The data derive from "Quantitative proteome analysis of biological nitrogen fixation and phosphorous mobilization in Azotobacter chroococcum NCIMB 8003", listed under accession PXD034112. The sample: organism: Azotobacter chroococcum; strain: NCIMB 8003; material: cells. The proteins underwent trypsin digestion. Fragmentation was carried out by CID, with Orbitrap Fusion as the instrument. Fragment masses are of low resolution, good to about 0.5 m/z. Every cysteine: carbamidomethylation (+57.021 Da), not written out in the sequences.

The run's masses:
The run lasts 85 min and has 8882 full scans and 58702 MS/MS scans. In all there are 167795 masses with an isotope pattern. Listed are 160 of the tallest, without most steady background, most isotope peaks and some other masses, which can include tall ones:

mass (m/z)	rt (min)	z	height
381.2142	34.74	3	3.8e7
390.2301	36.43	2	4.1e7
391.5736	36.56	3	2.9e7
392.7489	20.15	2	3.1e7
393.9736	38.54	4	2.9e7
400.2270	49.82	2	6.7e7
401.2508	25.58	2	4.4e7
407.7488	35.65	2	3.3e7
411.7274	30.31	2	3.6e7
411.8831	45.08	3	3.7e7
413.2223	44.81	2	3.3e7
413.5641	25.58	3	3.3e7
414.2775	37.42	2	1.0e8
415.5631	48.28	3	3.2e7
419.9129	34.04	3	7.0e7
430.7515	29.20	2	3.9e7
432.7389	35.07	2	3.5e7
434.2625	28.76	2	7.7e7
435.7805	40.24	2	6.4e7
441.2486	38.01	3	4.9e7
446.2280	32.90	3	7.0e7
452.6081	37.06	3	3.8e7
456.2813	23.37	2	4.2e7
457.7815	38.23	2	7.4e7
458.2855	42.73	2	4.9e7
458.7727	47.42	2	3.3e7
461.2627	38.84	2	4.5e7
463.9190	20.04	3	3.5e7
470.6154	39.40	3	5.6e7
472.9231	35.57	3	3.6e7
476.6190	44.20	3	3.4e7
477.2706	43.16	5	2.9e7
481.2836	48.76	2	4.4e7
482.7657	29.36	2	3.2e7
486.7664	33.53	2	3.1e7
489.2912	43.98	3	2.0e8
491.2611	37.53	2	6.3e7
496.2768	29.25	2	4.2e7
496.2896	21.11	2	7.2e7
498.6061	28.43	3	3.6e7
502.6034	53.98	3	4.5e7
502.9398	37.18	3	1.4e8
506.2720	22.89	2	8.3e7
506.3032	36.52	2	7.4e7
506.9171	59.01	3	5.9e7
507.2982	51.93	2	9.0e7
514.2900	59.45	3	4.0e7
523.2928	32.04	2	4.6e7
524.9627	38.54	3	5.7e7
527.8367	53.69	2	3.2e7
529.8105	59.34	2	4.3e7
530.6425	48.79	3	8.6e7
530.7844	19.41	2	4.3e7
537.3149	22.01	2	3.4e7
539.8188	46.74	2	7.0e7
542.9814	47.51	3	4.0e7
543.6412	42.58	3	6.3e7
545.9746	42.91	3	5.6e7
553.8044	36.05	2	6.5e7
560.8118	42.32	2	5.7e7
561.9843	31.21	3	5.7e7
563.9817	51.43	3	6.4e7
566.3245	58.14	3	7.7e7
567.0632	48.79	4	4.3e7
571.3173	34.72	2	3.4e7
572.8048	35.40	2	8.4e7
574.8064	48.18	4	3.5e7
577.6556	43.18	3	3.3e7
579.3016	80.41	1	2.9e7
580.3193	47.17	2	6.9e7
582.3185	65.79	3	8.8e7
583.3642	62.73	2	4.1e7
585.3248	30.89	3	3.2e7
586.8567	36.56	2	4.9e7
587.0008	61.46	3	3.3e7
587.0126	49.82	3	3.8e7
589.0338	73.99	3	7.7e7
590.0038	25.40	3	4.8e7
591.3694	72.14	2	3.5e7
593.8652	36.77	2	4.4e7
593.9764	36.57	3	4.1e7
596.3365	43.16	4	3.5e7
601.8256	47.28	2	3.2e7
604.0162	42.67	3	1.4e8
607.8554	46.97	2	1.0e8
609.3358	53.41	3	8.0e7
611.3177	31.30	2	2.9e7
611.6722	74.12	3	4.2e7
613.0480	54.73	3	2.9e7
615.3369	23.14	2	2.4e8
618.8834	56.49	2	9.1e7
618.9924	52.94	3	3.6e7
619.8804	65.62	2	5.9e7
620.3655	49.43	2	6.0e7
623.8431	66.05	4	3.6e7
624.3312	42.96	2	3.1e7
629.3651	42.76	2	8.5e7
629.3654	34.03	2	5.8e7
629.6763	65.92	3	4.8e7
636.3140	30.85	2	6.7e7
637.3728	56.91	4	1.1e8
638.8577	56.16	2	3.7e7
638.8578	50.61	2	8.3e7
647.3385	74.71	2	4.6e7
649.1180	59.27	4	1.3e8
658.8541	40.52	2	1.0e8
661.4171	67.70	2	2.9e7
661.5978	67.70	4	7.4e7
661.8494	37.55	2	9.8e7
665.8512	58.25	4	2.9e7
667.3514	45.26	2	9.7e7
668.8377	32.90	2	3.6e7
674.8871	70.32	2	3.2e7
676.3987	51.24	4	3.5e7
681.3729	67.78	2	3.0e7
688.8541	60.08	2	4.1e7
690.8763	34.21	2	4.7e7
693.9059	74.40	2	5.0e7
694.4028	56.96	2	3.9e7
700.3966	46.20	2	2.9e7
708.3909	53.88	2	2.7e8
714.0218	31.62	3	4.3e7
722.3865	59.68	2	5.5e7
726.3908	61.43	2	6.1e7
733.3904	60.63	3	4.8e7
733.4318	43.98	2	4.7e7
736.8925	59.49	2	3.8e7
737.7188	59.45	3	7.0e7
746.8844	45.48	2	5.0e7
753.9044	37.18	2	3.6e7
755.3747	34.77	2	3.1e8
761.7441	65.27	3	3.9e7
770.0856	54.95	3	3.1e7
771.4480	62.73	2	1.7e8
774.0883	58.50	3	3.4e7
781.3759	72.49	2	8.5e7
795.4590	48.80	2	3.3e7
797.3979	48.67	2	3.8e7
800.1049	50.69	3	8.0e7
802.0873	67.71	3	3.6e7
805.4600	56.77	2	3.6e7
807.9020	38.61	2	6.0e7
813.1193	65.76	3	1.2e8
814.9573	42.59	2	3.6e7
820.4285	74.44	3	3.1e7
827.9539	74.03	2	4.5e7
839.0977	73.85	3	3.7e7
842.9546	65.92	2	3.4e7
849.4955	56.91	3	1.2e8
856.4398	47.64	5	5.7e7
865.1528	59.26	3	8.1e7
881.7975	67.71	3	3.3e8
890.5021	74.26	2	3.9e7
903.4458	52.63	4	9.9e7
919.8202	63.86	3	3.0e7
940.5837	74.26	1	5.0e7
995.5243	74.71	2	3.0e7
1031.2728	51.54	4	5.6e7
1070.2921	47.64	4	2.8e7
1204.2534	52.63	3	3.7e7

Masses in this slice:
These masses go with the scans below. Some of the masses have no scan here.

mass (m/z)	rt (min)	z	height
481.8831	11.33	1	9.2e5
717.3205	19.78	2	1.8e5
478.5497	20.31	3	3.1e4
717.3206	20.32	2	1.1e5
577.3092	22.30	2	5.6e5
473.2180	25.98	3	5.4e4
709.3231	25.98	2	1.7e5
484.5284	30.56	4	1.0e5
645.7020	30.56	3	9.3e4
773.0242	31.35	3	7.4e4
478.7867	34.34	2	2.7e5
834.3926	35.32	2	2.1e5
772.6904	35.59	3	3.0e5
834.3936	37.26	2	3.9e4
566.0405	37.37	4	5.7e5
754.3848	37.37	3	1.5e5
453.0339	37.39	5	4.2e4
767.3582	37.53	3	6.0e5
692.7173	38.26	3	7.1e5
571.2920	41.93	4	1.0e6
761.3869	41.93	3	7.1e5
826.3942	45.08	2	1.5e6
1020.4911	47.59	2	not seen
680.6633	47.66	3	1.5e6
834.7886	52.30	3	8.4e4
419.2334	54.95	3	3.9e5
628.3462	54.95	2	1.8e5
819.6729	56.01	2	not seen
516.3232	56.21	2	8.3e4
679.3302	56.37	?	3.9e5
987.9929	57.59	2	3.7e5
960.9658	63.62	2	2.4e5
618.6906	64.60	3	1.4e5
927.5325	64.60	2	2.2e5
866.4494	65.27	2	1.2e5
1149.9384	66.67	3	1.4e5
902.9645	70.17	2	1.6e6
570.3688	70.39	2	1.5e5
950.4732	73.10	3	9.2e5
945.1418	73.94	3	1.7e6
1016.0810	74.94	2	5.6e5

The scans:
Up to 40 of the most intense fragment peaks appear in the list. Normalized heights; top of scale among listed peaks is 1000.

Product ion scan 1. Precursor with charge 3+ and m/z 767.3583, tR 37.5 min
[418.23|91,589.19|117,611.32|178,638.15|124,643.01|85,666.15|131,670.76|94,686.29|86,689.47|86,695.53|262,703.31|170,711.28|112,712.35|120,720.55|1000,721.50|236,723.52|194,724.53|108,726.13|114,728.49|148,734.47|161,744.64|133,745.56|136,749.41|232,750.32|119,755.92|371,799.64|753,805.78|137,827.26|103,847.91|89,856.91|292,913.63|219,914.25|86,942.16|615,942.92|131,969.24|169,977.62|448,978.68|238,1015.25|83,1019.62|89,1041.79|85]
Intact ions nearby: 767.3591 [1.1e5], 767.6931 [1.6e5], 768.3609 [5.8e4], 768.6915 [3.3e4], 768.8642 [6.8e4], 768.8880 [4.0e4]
Matched peaks:
* 611.32 = y6
* 720.55 = y13^2
* 799.64 = y15^2 +GT
* 913.63 = y17^2 +NN
* 942.16 = y18^2 +G
* 977.62 = y19^2 +A
* 1041.79 = y20^2 +Q
* 418.23 = b4
* 589.19 = b6 +GN
* 703.31 = b7 +N
* 686.29 = b7-NH3
Top candidate: MSQAGNNGTPQFMSTHPAPGNR - fairly high, 90%

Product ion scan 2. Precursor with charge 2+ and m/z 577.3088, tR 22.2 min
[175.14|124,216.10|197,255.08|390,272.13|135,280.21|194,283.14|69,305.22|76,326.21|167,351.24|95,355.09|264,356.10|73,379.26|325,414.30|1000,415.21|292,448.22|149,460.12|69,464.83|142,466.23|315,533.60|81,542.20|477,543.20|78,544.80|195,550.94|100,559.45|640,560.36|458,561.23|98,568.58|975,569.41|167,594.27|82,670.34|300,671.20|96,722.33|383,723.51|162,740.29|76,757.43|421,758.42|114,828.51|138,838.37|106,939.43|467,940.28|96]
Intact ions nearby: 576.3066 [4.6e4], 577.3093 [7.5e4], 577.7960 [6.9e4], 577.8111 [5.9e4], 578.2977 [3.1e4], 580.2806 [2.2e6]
Matched peaks:
* 175.14 = y1 +R
* 414.30 = y4 +PAA
* 542.20 = y5 +Q
* 670.34 = y6 +Q
* 757.43 = y7 +S
* 828.51 = y8 +A
* 326.21 = b3 +EPV
* 466.23 = b5-H2O
* 594.27 = b6-H2O
* 722.33 = b7-H2O
* 379.26 = b4-H2O or y7^2
* 568.58 = p-H2O^2
* 415.21 = y4 isotope
* 543.20 = y5 isotope
* 671.20 = y6 isotope
* 723.51 = b7-H2O isotope
* 758.42 = y7 isotope
Top candidate: EPVASQQPAAR - high, 99%

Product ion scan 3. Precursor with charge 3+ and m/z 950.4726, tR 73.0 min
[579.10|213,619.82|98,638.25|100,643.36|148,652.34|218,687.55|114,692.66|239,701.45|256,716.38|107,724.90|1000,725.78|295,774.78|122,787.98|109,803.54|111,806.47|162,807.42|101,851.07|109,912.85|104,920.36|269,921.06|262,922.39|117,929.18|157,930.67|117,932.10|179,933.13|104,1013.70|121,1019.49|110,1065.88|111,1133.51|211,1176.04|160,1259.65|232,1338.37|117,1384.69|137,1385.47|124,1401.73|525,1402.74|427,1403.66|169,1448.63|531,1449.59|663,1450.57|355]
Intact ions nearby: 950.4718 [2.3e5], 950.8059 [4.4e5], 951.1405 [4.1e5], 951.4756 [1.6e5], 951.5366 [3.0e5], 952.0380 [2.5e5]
Matched peaks:
* 579.10 = y4
* 806.47 = y6 +NL
* 920.36 = y7 +N
* 1019.49 = y8 +V
* 1133.51 = y9 +N
* 1448.63 = y12 +PAF
* 724.90 = y12^2
* 774.78 = y13^2 +V
* 912.85 = y16^2 +GYG
* 1401.73 = b13
* 701.45 = b13^2
* 1338.37 = b24^2
* 1013.70 = b19-H2O^2
* 807.42 = y6 isotope
* 1402.74 = b13 isotope
Top candidate: QLLDHAAEFGYGVPAFNVNNLEQM[Oxidation]R - fairly high, 90%

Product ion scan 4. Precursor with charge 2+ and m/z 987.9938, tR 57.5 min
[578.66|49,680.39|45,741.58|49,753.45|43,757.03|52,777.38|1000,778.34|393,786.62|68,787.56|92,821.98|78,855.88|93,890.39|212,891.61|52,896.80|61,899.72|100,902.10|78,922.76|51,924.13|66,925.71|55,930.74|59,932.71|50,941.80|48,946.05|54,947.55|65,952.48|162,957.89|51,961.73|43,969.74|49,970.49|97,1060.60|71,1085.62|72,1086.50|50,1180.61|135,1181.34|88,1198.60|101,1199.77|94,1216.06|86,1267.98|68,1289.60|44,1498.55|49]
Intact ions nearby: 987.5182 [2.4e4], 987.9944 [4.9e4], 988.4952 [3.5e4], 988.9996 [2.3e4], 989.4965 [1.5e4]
Matched peaks:
* 680.39 = y6
* 777.38 = y7 +P
* 890.39 = y8 +L
* 1060.60 = y10 +GL
* 1289.60 = y13 +AGT
* 1085.62 = b12
* 1198.60 = b13 +L
* 1180.61 = b13-H2O
* 778.34 = y7 isotope
* 1086.50 = b12 isotope
* 1199.77 = b13 isotope
Top candidate: LDSSPADAGTGLLPGGYNNR - fairly high, 90%

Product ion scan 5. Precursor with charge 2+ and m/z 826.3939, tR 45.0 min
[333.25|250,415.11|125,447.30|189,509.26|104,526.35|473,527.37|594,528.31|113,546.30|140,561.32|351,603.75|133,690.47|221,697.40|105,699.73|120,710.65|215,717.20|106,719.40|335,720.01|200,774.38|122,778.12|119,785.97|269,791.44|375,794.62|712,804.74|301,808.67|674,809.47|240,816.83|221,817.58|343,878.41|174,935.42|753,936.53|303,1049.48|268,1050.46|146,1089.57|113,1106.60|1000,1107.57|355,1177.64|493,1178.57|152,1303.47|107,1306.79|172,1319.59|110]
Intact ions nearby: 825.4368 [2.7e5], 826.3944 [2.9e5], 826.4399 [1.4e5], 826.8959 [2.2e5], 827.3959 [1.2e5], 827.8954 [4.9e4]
Matched peaks:
* 333.25 = y3 +TGR
* 561.32 = y5 +DI
* 690.47 = y6 +E
* 791.44 = y7 +T
* 878.41 = y8 +S
* 935.42 = y9 +G
* 1049.48 = y10 +N
* 1106.60 = y11 +G
* 1177.64 = y12 +A
* 1306.79 = y13 +E
* 719.40 = y14^2 +M
* 546.30 = b5
* 774.38 = b8 +GNG
* 1319.59 = b13
* 1089.57 = y11-NH3
* 447.30 = a4
* 817.58 = p-H2O^2
* 936.53 = y9 isotope
* 1050.46 = y10 isotope
* 1107.57 = y11 isotope
* 1178.57 = y12 isotope
Top candidate: LTMEAGNGSTEDITGR - low, 50%; else LTMEAGNGSTEDLTGR - low, 50%
I/L variants: identical fragment masses.

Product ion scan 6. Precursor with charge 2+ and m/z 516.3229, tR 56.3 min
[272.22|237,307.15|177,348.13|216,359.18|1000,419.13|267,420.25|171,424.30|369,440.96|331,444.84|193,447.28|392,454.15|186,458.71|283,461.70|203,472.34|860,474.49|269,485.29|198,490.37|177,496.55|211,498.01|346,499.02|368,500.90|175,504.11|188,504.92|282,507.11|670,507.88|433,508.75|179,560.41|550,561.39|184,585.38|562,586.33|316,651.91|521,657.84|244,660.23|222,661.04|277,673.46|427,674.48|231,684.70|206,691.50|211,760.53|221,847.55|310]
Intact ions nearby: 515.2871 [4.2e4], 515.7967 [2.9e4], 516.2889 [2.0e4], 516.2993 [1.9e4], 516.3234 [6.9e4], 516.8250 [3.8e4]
Matched peaks:
* 272.22 = y2 +PR
* 359.18 = y3 +S
* 472.34 = y4 +I
* 585.38 = y5 +L
* 847.55 = y7 +YV
* 424.30 = y7^2
* 348.13 = b3 +LAY
* 447.28 = b4 +V
* 560.41 = b5 +L
* 673.46 = b6 +I
* 760.53 = b7 +S
* 507.11 = p-H2O^2
* 561.39 = b5 isotope
* 674.48 = b6 isotope
Top candidate: LAYVLISPR - high, 99%

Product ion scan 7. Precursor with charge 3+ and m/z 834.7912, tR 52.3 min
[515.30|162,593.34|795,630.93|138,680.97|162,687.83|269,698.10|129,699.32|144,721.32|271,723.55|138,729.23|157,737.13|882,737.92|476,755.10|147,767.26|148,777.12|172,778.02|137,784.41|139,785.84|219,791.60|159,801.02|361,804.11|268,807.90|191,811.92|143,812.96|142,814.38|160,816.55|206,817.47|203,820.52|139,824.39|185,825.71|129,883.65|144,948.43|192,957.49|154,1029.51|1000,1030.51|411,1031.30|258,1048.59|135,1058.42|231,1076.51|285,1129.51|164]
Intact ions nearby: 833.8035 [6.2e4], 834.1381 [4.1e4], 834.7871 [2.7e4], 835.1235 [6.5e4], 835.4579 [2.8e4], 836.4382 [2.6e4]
Matched peaks:
* 1029.51 = y9
* 515.30 = y9^2
* 721.32 = y13^2
* 784.41 = b7
* 630.93 = b11^2
* 687.83 = b12^2 +I
* 737.13 = b13^2 +V
* 785.84 = b14^2 +P
* 814.38 = y7-NH3
* 1030.51 = y9 isotope
Top candidate: IKDGKIENYQAIVPTTWNGTPR selected as M+1 - low, 60%

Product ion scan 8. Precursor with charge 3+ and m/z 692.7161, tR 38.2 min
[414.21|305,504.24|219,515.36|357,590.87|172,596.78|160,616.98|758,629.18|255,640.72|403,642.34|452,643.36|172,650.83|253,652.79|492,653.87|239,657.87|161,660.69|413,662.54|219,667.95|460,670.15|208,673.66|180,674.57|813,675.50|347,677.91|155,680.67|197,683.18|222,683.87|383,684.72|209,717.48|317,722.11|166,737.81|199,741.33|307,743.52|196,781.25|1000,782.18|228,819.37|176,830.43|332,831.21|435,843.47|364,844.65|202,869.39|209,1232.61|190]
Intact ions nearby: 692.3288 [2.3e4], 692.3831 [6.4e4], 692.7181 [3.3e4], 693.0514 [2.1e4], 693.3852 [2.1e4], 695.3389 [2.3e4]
Matched peaks:
* 414.21 = y4
* 642.34 = y6 +VE
* 741.33 = y7 +V
* 869.39 = y8 +Q
* 504.24 = y9^2 +H
* 1232.61 = y11 +PE
* 616.98 = y11^2
* 652.79 = y12^2 +A
* 737.81 = y14^2 +AV
* 781.25 = y15^2 +S
* 830.43 = y16^2 +V
* 596.78 = y17^3 +K
* 640.72 = y18^3 +M
* 673.66 = y19^3 +V
* 515.36 = b5
* 843.47 = b9
* 667.95 = b13^2
* 717.48 = b14^2 +V
* 643.36 = y6 isotope
* 844.65 = b9 isotope
Top candidate: GVMKVSAVAPEHQVVEAPAR selected as M+1 - fairly high, 90%

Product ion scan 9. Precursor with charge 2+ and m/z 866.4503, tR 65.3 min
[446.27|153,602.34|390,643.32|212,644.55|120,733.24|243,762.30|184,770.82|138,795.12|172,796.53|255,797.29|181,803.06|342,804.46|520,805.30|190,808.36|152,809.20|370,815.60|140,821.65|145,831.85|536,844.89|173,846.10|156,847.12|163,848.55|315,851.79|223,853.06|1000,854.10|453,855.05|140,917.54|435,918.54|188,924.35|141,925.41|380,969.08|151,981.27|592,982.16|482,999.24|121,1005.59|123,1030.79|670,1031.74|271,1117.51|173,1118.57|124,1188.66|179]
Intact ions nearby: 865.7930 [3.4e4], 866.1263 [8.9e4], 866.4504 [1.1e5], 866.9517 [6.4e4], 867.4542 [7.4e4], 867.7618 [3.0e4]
Matched peaks:
* 446.27 = y4
* 602.34 = y6 +GV
* 733.24 = y7 +M
* 804.46 = y8 +A
* 917.54 = y9 +I
* 1117.51 = y11 +SI
* 1188.66 = y12 +A
* 805.30 = y8 isotope
* 918.54 = y9 isotope
* 1118.57 = y11 isotope
Top candidate: AGTENAASIIAMGVAAER - fairly high, 90%

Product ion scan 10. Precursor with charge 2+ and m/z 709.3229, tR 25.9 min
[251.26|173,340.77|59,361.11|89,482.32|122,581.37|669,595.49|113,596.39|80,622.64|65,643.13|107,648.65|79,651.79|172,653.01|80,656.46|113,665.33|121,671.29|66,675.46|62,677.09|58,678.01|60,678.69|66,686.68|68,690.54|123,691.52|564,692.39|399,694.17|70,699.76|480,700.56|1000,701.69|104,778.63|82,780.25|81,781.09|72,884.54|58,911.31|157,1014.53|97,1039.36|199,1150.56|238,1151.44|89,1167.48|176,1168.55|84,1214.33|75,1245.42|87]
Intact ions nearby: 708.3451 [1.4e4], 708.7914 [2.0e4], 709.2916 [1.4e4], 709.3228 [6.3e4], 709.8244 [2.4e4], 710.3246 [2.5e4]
Matched peaks:
* 665.33 = y6
* 780.25 = y7 +D
* 911.31 = y8 +M
* 1039.36 = y9 +Q
* 1167.48 = y10 +Q
* 251.26 = b2 +HL
* 884.54 = b7
* 1214.33 = b10 +ESN
* 361.11 = b3-H2O
* 700.56 = p-H2O^2
* 1168.55 = y10 isotope
Top candidate: HLQQMDMESNGK - high, 99%

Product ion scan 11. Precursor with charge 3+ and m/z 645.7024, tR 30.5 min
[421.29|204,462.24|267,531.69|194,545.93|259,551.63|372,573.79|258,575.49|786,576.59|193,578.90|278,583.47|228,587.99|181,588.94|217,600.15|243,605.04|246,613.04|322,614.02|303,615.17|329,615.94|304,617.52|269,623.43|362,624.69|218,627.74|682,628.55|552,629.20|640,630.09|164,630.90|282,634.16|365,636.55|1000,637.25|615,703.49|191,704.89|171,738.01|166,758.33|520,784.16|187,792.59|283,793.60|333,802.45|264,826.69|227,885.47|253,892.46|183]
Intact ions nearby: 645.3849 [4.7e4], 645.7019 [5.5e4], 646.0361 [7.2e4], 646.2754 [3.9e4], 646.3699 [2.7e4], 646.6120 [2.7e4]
Matched peaks:
* 462.24 = y4
* 575.49 = y5 +I
* 703.49 = y6 +K
* 578.90 = y11^2
* 629.20 = y12^2 +T
* 758.33 = y14^2 +KE
* 826.69 = y15^2 +H
* 551.63 = y15^3
* 613.04 = y17^3 +LA
* 421.29 = b4
* 576.59 = y5 isotope
Top candidate: VLAHKETPGLADKIEASR - fairly high, 90%

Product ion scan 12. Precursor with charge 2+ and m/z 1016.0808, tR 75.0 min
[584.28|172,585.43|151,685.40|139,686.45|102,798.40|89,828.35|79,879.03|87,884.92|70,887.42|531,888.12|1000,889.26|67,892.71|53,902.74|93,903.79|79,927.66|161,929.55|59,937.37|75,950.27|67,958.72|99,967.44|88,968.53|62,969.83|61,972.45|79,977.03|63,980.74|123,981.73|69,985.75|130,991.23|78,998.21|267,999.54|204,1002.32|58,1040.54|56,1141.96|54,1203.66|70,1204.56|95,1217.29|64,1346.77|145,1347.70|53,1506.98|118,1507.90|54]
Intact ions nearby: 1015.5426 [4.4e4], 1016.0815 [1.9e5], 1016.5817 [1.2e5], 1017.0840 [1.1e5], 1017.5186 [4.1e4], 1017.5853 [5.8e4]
Matched peaks:
* 584.28 = y6
* 685.40 = y7 +T
* 798.40 = y8 +L
* 927.66 = y9 +E
* 1040.54 = y10 +L
* 1203.66 = y11 +Y
* 1506.98 = y14 +GFV
* 887.42 = y17^2 +PGL
* 972.45 = y19^2 +AV
* 828.35 = b9
* 1346.77 = b13
* 1347.70 = b13 isotope
* 1507.90 = y14 isotope
Top candidate: SAVPGLGFVYLELTPAVAAR - high, 99%

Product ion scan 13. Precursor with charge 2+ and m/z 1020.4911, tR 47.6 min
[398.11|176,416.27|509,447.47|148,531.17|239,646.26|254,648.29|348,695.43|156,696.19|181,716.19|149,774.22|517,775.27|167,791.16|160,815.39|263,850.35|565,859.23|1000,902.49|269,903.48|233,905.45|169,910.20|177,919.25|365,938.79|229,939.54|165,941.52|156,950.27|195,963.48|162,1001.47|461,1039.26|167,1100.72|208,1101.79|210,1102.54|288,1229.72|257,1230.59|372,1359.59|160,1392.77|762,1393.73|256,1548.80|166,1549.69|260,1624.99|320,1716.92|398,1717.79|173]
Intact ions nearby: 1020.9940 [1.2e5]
Matched peaks:
* 416.27 = y4
* 646.26 = y6 +DD
* 774.22 = y7 +Q
* 902.49 = y8 +K
* 1001.47 = y9 +V
* 1100.72 = y10 +V
* 1229.72 = y11 +E
* 1392.77 = y12 +Y
* 1548.80 = y14 +GV
* 1716.92 = y16 +PA
* 859.23 = y16^2
* 648.29 = b6
* 1039.26 = b9 +YEV
* 1624.99 = b14
* 531.17 = y5 or b5-H2O
* 775.27 = y7 isotope
* 1393.73 = y12 isotope
* 1717.79 = y16 isotope
Top candidate: YCPAGVYEVVKQDDGSPR - high, 99%

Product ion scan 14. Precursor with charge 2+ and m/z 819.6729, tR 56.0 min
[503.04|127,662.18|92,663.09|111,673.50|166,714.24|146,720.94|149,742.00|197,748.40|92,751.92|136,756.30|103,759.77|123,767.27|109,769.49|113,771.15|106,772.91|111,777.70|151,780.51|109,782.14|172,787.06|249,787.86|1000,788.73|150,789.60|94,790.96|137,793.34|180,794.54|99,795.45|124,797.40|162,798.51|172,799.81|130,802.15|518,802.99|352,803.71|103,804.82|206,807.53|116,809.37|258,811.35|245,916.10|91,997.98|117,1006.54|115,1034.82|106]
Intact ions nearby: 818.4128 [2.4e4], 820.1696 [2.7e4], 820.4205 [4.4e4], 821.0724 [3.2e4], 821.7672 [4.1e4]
Matched peaks: -
Top candidate: unknown

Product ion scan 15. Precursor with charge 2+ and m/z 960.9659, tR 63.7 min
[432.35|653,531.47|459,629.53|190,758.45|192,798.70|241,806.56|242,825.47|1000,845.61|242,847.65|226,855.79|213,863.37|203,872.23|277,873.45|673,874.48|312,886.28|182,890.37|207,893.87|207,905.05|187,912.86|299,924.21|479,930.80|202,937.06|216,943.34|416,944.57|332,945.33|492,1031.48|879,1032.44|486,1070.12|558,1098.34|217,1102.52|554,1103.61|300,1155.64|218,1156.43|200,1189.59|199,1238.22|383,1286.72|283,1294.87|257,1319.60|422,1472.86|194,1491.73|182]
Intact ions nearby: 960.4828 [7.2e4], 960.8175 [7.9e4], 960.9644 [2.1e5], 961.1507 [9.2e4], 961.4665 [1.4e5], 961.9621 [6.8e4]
Matched peaks:
* 432.35 = y4
* 531.47 = y5 +V
* 758.45 = y7 +NI
* 873.45 = y8 +D
* 944.57 = y9 +A
* 1031.48 = y10 +S
* 1102.52 = y11 +A
* 1189.59 = y12 +S
* 890.37 = b9
* 872.23 = b9-H2O
* 874.48 = y8 isotope
* 1032.44 = y10 isotope
* 1103.61 = y11 isotope
Top candidate: GMIADDESASADNIVGSLR - fairly high, 90%

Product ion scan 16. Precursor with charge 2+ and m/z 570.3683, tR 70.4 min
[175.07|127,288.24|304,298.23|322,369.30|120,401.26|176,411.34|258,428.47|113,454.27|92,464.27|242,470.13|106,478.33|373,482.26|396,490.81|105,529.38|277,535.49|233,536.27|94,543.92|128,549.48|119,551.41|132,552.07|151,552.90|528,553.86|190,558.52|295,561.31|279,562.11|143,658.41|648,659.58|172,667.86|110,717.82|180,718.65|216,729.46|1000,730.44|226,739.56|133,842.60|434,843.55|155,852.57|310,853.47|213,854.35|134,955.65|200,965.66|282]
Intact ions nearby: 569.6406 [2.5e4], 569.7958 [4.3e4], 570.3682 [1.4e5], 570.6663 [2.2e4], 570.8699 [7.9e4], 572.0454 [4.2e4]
Matched peaks:
* 175.07 = y1 +R
* 288.24 = y2 +L
* 401.26 = y3 +L
* 529.38 = y4 +Q
* 658.41 = y5 +E
* 729.46 = y6 +A
* 842.60 = y7 +L
* 955.65 = y8 +L
* 478.33 = y8^2
* 298.23 = b3 +LAL
* 411.34 = b4 +L
* 482.26 = b5 +A
* 739.56 = b7 +EQ
* 852.57 = b8 +L
* 965.66 = b9 +L
* 464.27 = b5-H2O
* 561.31 = p-H2O^2
* 659.58 = y5 isotope
* 730.44 = y6 isotope
* 843.55 = y7 isotope
* 853.47 = b8 isotope
Top candidate: LALLAEQLLR - high, 99%

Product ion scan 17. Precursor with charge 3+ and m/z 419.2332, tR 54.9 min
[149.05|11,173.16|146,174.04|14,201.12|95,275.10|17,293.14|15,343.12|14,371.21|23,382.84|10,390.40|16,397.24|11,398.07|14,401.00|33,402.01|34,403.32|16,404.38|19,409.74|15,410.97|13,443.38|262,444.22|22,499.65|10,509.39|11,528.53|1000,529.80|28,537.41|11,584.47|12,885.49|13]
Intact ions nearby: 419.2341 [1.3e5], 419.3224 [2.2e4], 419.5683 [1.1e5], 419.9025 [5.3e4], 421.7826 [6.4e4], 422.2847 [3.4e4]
Matched peaks:
* 885.49 = y7
* 443.38 = y7^2
* 528.53 = y9^2 +GI
* 201.12 = b2 +SL
* 371.21 = b4 +GI
* 173.16 = a2
Top candidate: SLGIPLDFHEK - fairly high, 90%

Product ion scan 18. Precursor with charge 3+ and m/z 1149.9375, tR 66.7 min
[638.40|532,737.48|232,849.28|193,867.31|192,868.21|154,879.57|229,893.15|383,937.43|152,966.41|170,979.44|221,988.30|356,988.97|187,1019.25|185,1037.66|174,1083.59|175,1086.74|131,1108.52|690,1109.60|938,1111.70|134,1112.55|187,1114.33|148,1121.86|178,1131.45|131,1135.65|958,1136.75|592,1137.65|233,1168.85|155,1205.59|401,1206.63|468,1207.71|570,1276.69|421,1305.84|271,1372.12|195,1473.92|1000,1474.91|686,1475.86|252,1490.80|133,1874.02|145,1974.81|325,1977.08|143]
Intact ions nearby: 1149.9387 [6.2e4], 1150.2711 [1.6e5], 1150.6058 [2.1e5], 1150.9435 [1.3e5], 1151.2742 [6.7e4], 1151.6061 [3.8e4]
Matched peaks: -
Top candidate: none found

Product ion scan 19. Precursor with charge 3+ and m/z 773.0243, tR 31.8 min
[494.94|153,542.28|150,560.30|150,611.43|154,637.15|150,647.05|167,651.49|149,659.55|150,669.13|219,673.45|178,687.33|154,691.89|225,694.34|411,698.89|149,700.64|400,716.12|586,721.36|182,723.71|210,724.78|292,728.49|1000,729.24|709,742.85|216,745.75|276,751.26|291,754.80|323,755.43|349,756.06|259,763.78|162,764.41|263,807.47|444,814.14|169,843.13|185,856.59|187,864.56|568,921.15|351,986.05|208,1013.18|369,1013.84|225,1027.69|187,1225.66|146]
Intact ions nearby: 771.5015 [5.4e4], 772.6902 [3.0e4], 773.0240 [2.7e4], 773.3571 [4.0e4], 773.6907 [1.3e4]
Matched peaks:
* 611.43 = y6
* 542.28 = y10^2
* 728.49 = y13^2 +PQF
* 807.47 = y15^2 +GT
* 864.56 = y16^2 +N
* 921.15 = y17^2 +N
* 729.24 = y21^3
Top candidate: MSQAGNNGTPQFM[Oxidation]STHPAPGNR selected as M+1 - fairly high, 85%

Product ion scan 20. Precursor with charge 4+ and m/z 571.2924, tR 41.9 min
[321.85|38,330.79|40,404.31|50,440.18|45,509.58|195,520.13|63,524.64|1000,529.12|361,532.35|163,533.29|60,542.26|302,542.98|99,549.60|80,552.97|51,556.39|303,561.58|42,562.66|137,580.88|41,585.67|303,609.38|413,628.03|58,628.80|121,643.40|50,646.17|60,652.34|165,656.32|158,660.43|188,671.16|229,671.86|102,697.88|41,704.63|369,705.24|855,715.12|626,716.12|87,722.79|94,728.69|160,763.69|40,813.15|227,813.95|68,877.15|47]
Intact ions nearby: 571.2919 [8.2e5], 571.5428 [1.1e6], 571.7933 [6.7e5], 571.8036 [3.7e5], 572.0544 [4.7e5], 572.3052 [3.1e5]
Matched peaks:
* 520.13 = y4
* 580.88 = y10^2
* 585.67 = y16^3
* 652.34 = y18^3 +EA
* 671.16 = y19^3 +G
* 728.69 = y21^3 +AT
* 529.12 = b6
* 643.40 = b8 +GG
* 440.18 = b5-H2O
* 609.38 = y17^3 or b13-H2O^2
* 704.63 = y20^3 or y12-H2O^2
Top candidate: VATGEAGGITQHIGAYHVETDR - high, 99%

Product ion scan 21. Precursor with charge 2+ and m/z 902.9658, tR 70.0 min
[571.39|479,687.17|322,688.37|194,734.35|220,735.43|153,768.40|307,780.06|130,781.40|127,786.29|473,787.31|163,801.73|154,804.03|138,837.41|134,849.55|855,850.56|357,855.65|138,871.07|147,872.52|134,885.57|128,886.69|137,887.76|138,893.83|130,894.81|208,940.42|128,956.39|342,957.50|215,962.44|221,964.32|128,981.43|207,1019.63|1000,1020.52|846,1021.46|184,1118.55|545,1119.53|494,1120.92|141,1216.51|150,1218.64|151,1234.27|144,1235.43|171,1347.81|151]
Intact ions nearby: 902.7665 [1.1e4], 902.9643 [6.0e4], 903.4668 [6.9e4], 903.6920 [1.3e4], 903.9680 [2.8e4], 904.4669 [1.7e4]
Matched peaks:
* 571.39 = y5
* 734.35 = y6 +Y
* 849.55 = y7 +D
* 962.44 = y8 +I
* 1019.63 = y9 +G
* 1118.55 = y10 +V
* 781.40 = y14^2
* 687.17 = b7
* 786.29 = b8 +V
* 956.39 = b10 +GI
* 1216.51 = b12-H2O
* 893.83 = p-H2O^2
* 787.31 = b8 isotope
* 850.56 = y7 isotope
* 957.50 = b10 isotope
Top candidate: DAGSQEVVGIDYPDLVK - fairly high, 90%

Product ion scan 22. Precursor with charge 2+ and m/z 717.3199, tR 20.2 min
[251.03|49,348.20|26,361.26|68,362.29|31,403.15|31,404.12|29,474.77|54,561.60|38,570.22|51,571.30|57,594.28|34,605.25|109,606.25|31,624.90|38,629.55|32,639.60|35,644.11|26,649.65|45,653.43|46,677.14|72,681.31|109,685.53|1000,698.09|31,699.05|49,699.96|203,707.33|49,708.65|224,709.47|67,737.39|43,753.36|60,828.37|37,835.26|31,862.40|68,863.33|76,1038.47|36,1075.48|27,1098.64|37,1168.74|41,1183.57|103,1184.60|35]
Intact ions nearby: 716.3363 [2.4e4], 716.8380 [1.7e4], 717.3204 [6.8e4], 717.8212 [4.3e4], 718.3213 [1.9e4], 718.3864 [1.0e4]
Relative to scan 10, this peptide measures about 15.99 Da heavier. The peaks in common include that scan's b2. Moved by the same mass: that scan's y6 to 681.31, y10 to 1183.57.
Matched peaks:
* 681.31 = y6
* 1183.57 = y10
* 251.03 = b2 +HL
* 753.36 = b6
* 1038.47 = y9-NH3
* 361.26 = b3-H2O
* 708.65 = p-H2O^2
* 1184.60 = y10 isotope
Top candidate: HLQQMDM[Oxidation]ESNGK - fairly high, 90%

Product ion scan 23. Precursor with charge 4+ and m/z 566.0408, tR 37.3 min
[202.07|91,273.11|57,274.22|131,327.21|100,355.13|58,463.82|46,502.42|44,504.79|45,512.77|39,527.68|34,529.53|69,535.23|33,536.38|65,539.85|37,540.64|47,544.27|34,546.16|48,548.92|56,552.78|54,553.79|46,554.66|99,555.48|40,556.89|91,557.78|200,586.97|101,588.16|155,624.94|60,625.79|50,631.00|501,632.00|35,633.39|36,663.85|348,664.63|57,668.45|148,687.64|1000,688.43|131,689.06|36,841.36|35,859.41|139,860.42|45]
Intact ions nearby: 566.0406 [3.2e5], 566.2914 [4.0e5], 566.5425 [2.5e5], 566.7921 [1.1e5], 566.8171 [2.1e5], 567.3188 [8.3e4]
Matched peaks:
* 586.97 = y10^2
* 588.16 = y15^3
* 631.00 = y16^3 +Q
* 663.85 = y17^3 +V
* 687.64 = y18^3 +A
* 202.07 = b2 +SN
* 273.11 = b3 +A
* 355.13 = b4-NH3
* 668.45 = y11^2 or b12^2
Top candidate: SNAVQVQKAYDMIDNHGSRK - high, 99%

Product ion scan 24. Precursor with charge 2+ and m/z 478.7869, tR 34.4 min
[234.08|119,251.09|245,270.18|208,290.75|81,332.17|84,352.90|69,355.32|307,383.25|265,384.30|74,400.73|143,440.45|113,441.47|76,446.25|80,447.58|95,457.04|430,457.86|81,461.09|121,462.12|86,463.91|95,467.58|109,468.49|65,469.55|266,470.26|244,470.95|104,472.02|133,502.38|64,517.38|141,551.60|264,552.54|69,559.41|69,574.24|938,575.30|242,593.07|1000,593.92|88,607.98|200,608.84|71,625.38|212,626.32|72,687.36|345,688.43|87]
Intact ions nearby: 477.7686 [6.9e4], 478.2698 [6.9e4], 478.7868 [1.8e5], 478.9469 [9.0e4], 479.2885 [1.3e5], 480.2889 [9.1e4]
Matched peaks:
* 332.17 = y4
* 446.25 = y5 +N
* 517.38 = y6 +A
* 574.24 = y7 +G
* 687.36 = y8 +I
* 400.73 = y9^2 +L
* 270.18 = b3 +VGL
* 383.25 = b4 +I
* 625.38 = b7 +GAN
* 355.32 = a4
* 384.30 = b4 isotope
* 575.30 = y7 isotope
* 626.32 = b7 isotope
* 688.43 = y8 isotope
Top candidate: VGLIGANGAGK - high, 99%

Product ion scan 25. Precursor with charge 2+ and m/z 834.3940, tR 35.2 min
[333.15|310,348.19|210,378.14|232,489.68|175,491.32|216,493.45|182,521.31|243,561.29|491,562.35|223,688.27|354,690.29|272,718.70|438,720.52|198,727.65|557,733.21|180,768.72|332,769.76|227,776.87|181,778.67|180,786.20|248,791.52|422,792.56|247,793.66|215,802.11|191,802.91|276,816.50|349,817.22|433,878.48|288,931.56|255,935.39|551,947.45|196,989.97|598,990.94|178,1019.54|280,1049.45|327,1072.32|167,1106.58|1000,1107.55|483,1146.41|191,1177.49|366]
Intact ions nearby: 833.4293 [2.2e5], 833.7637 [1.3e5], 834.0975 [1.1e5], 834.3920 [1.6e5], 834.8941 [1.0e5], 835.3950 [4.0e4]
Matched peaks:
* 333.15 = y3 +TGR
* 561.29 = y5 +DI
* 690.29 = y6 +E
* 791.52 = y7 +T
* 878.48 = y8 +S
* 935.39 = y9 +G
* 1049.45 = y10 +N
* 1106.58 = y11 +G
* 1177.49 = y12 +A
* 727.65 = y14^2 +M[Oxidation]E
* 491.32 = b4
* 733.21 = b7 +AGN
* 792.56 = y7 isotope
* 1107.55 = y11 isotope
Top candidate: LTM[Oxidation]EAGNGSTEDITGR - low, 50%; else LTM[Oxidation]EAGNGSTEDLTGR - low, 50%
I/L variants: identical fragment masses.

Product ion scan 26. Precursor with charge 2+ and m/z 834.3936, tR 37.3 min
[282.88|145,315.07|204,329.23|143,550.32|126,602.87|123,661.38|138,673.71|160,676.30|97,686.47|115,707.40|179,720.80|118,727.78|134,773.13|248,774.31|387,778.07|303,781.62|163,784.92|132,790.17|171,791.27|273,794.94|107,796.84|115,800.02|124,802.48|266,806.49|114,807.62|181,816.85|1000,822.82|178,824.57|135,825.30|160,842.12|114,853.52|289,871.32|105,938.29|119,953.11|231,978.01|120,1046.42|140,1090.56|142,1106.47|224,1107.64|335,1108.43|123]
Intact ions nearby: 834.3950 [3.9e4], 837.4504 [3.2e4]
Matched peaks:
* 791.27 = y7
* 1106.47 = y11
* 778.07 = y15^2
* 790.17 = b8
* 1107.64 = b11 +STE
* 315.07 = y3-H2O
* 774.31 = y7-NH3
* 825.30 = p-H2O^2
Top candidate: LTM[Oxidation]EAGNGSTEDITGR - low, 45%; else LTM[Oxidation]EAGNGSTEDLTGR - low, 45%
I/L variants: identical fragment masses.

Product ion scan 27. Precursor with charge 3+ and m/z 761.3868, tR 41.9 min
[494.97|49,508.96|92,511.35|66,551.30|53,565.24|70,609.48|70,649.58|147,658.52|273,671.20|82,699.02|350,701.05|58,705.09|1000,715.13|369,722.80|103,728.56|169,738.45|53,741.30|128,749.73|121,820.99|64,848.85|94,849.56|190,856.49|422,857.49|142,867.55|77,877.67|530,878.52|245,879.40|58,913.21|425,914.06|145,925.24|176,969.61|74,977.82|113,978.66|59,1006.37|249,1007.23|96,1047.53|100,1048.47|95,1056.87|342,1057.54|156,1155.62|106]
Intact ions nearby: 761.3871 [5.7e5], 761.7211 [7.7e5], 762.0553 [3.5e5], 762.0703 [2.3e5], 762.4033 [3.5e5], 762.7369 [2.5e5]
Matched peaks:
* 1047.53 = y9
* 649.58 = y11^2 +HI
* 848.85 = y15^2
* 877.67 = y16^2 +G
* 913.21 = y17^2 +A
* 977.82 = y18^2 +E
* 1006.37 = y19^2 +G
* 671.20 = y19^3
* 1056.87 = y20^2 +T
* 511.35 = b6-H2O
* 609.48 = b13-H2O^2
Top candidate: VATGEAGGITQHIGAYHVETDR - fairly high, 90%

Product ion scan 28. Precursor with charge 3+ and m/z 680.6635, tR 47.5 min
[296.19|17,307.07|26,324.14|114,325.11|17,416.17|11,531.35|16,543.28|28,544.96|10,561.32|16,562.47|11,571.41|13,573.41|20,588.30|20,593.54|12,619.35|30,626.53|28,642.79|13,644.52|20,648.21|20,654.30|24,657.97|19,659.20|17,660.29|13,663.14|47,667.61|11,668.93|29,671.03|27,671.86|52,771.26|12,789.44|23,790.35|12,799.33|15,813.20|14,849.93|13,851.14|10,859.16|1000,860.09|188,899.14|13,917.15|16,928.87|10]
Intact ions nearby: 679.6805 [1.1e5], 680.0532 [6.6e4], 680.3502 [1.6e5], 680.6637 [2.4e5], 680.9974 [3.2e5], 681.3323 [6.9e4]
Matched peaks:
* 859.16 = y16^2
* 626.53 = y17^3 +C
* 324.14 = b2 +YC
Top candidate: YCPAGVYEVVKQDDGSPR - low, 60%

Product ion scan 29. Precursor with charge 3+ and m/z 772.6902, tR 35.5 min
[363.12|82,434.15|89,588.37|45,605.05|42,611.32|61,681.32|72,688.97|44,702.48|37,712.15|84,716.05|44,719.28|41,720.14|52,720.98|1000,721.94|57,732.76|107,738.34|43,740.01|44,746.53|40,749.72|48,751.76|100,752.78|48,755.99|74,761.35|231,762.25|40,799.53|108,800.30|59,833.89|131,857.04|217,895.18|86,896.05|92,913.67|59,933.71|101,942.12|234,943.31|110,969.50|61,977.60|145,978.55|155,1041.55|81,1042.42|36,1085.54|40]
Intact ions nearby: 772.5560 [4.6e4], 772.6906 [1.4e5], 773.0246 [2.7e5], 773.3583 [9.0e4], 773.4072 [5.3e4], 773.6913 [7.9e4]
Relative to scan 1, the neutral mass is about 16.00 Da heavier. Shared peaks include scan 1's y6, y15^2, y17^2, y18^2, y19^2 and y20^2. Shifted by that mass: that scan's b4 to 434.15, b6 to 605.05, b7 to 719.28.
Matched peaks:
* 611.32 = y6
* 799.53 = y15^2
* 913.67 = y17^2 +NN
* 942.12 = y18^2 +G
* 977.60 = y19^2 +A
* 1041.55 = y20^2 +Q
* 363.12 = b3 +M[Oxidation]SQ
* 434.15 = b4 +A
* 605.05 = b6 +GN
* 719.28 = b7 +N
Top candidate: M[Oxidation]SQAGNNGTPQFMSTHPAPGNR - fairly high, 90%

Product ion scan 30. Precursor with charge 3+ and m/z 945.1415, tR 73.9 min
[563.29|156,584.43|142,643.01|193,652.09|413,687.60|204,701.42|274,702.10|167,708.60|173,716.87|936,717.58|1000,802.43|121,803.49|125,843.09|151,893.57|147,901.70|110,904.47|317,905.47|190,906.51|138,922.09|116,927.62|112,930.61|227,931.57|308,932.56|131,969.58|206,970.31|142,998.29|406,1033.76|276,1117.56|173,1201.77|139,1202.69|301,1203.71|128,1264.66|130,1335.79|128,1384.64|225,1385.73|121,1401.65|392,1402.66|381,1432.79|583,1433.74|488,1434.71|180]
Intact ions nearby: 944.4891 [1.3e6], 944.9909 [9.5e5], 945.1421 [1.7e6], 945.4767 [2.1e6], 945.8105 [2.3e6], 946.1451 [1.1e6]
Against scan 3, the neutral mass is about 15.99 Da lighter. The peaks in common include scan 3's b13 and b13^2. Moved by the same mass, divided by the ion's charge: that scan's y4 to 563.29, y7 to 904.47, y9 to 1117.56, y12 to 1432.79, y12^2 to 716.87.
Matched peaks:
* 563.29 = y4
* 904.47 = y7 +NNL
* 1117.56 = y9 +NV
* 1264.66 = y10 +F
* 1335.79 = y11 +A
* 1432.79 = y12 +P
* 716.87 = y12^2
* 652.09 = b12^2
* 1401.65 = b13 +V
* 701.42 = b13^2
* 969.58 = y17-H2O^2
* 643.01 = b12-H2O^2
* 1384.64 = b13-NH3
* 905.47 = y7 isotope
* 1385.73 = b13-NH3 isotope
* 1402.66 = b13 isotope
* 1433.74 = y12 isotope
Top candidate: QLLDHAAEFGYGVPAFNVNNLEQMR - fairly high, 90%

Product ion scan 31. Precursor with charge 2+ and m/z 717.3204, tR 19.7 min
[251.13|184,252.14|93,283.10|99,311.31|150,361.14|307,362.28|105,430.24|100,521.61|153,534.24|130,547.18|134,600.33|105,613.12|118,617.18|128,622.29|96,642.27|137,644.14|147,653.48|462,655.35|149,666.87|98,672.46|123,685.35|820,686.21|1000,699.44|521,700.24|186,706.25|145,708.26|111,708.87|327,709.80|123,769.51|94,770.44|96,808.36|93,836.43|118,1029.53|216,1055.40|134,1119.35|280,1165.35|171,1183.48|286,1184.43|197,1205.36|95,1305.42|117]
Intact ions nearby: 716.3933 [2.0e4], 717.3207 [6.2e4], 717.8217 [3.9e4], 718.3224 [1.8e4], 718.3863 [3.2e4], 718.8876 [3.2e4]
Against scan 10, the neutral mass is about 15.99 Da heavier. Shared peaks include scan 10's b2. Moved by the same mass: that scan's y9 to 1055.40, y10 to 1183.48.
Matched peaks:
* 534.24 = y5
* 1055.40 = y9
* 1183.48 = y10 +Q
* 251.13 = b2 +HL
* 1029.53 = b8
* 361.14 = b3-H2O
* 708.26 = p-H2O^2
* 362.28 = b3-H2O isotope
* 1184.43 = y10 isotope
Top candidate: HLQQM[Oxidation]DMESNGK - fairly high, 90%; else HLQQMDM[Oxidation]ESNGK - very low, 10%
The site of the modification is ambiguous.

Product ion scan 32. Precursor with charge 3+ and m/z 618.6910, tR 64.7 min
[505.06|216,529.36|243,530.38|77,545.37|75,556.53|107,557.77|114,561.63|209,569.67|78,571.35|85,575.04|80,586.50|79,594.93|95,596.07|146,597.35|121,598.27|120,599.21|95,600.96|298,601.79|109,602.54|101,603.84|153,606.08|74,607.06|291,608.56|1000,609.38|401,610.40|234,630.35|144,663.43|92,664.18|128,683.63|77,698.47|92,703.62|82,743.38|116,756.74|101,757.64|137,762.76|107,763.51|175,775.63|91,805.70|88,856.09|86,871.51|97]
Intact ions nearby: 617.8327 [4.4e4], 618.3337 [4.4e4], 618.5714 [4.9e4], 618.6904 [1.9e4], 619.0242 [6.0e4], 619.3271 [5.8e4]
Matched peaks:
* 529.36 = y4
* 630.35 = y5 +T
* 871.51 = y7 +QL
* 556.53 = b11^2
* 663.43 = b13^2 +LT
* 743.38 = y6 or y13^2
* 530.38 = y4 isotope
Top candidate: ILAAGTTEIIQLTPEQR - fairly high, 90%

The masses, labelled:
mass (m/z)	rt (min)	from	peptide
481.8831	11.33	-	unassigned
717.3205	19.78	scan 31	HLQQM[Oxidation]DMESNGK (site uncertain)
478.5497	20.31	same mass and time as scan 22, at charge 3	HLQQMDM[Oxidation]ESNGK
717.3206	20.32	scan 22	HLQQMDM[Oxidation]ESNGK
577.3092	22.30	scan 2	EPVASQQPAAR
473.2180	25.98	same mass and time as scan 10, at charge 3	HLQQMDMESNGK
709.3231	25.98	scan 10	HLQQMDMESNGK
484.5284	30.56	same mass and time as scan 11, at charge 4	VLAHKETPGLADKIEASR
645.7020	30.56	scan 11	VLAHKETPGLADKIEASR
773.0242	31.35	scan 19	MSQAGNNGTPQFM[Oxidation]STHPAPGNR selected as M+1
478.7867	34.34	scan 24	VGLIGANGAGK
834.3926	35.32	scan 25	LTM[Oxidation]EAGNGSTEDITGR (I or L uncertain)
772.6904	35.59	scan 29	M[Oxidation]SQAGNNGTPQFMSTHPAPGNR
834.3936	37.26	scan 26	LTM[Oxidation]EAGNGSTEDITGR (I or L uncertain)
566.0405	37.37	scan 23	SNAVQVQKAYDMIDNHGSRK
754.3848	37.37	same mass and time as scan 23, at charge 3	SNAVQVQKAYDMIDNHGSRK
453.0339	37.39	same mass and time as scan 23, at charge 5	SNAVQVQKAYDMIDNHGSRK
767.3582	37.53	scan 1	MSQAGNNGTPQFMSTHPAPGNR
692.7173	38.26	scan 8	GVMKVSAVAPEHQVVEAPAR selected as M+1
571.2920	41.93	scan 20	VATGEAGGITQHIGAYHVETDR
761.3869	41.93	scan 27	VATGEAGGITQHIGAYHVETDR
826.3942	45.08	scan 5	LTMEAGNGSTEDITGR (I or L uncertain)
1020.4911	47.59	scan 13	YCPAGVYEVVKQDDGSPR
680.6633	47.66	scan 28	YCPAGVYEVVKQDDGSPR (uncertain)
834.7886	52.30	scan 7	IKDGKIENYQAIVPTTWNGTPR selected as M+1 (uncertain)
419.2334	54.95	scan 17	SLGIPLDFHEK
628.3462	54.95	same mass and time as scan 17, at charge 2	SLGIPLDFHEK
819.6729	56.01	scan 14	unassigned
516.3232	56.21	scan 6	LAYVLISPR
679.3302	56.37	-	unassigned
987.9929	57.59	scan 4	LDSSPADAGTGLLPGGYNNR
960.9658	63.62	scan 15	GMIADDESASADNIVGSLR
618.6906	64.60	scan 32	ILAAGTTEIIQLTPEQR
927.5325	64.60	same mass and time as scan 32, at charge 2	ILAAGTTEIIQLTPEQR
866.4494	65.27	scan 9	AGTENAASIIAMGVAAER
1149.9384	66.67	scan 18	unassigned
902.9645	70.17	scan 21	DAGSQEVVGIDYPDLVK
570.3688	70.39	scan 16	LALLAEQLLR
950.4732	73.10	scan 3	QLLDHAAEFGYGVPAFNVNNLEQM[Oxidation]R
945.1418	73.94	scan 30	QLLDHAAEFGYGVPAFNVNNLEQMR
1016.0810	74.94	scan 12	SAVPGLGFVYLELTPAVAAR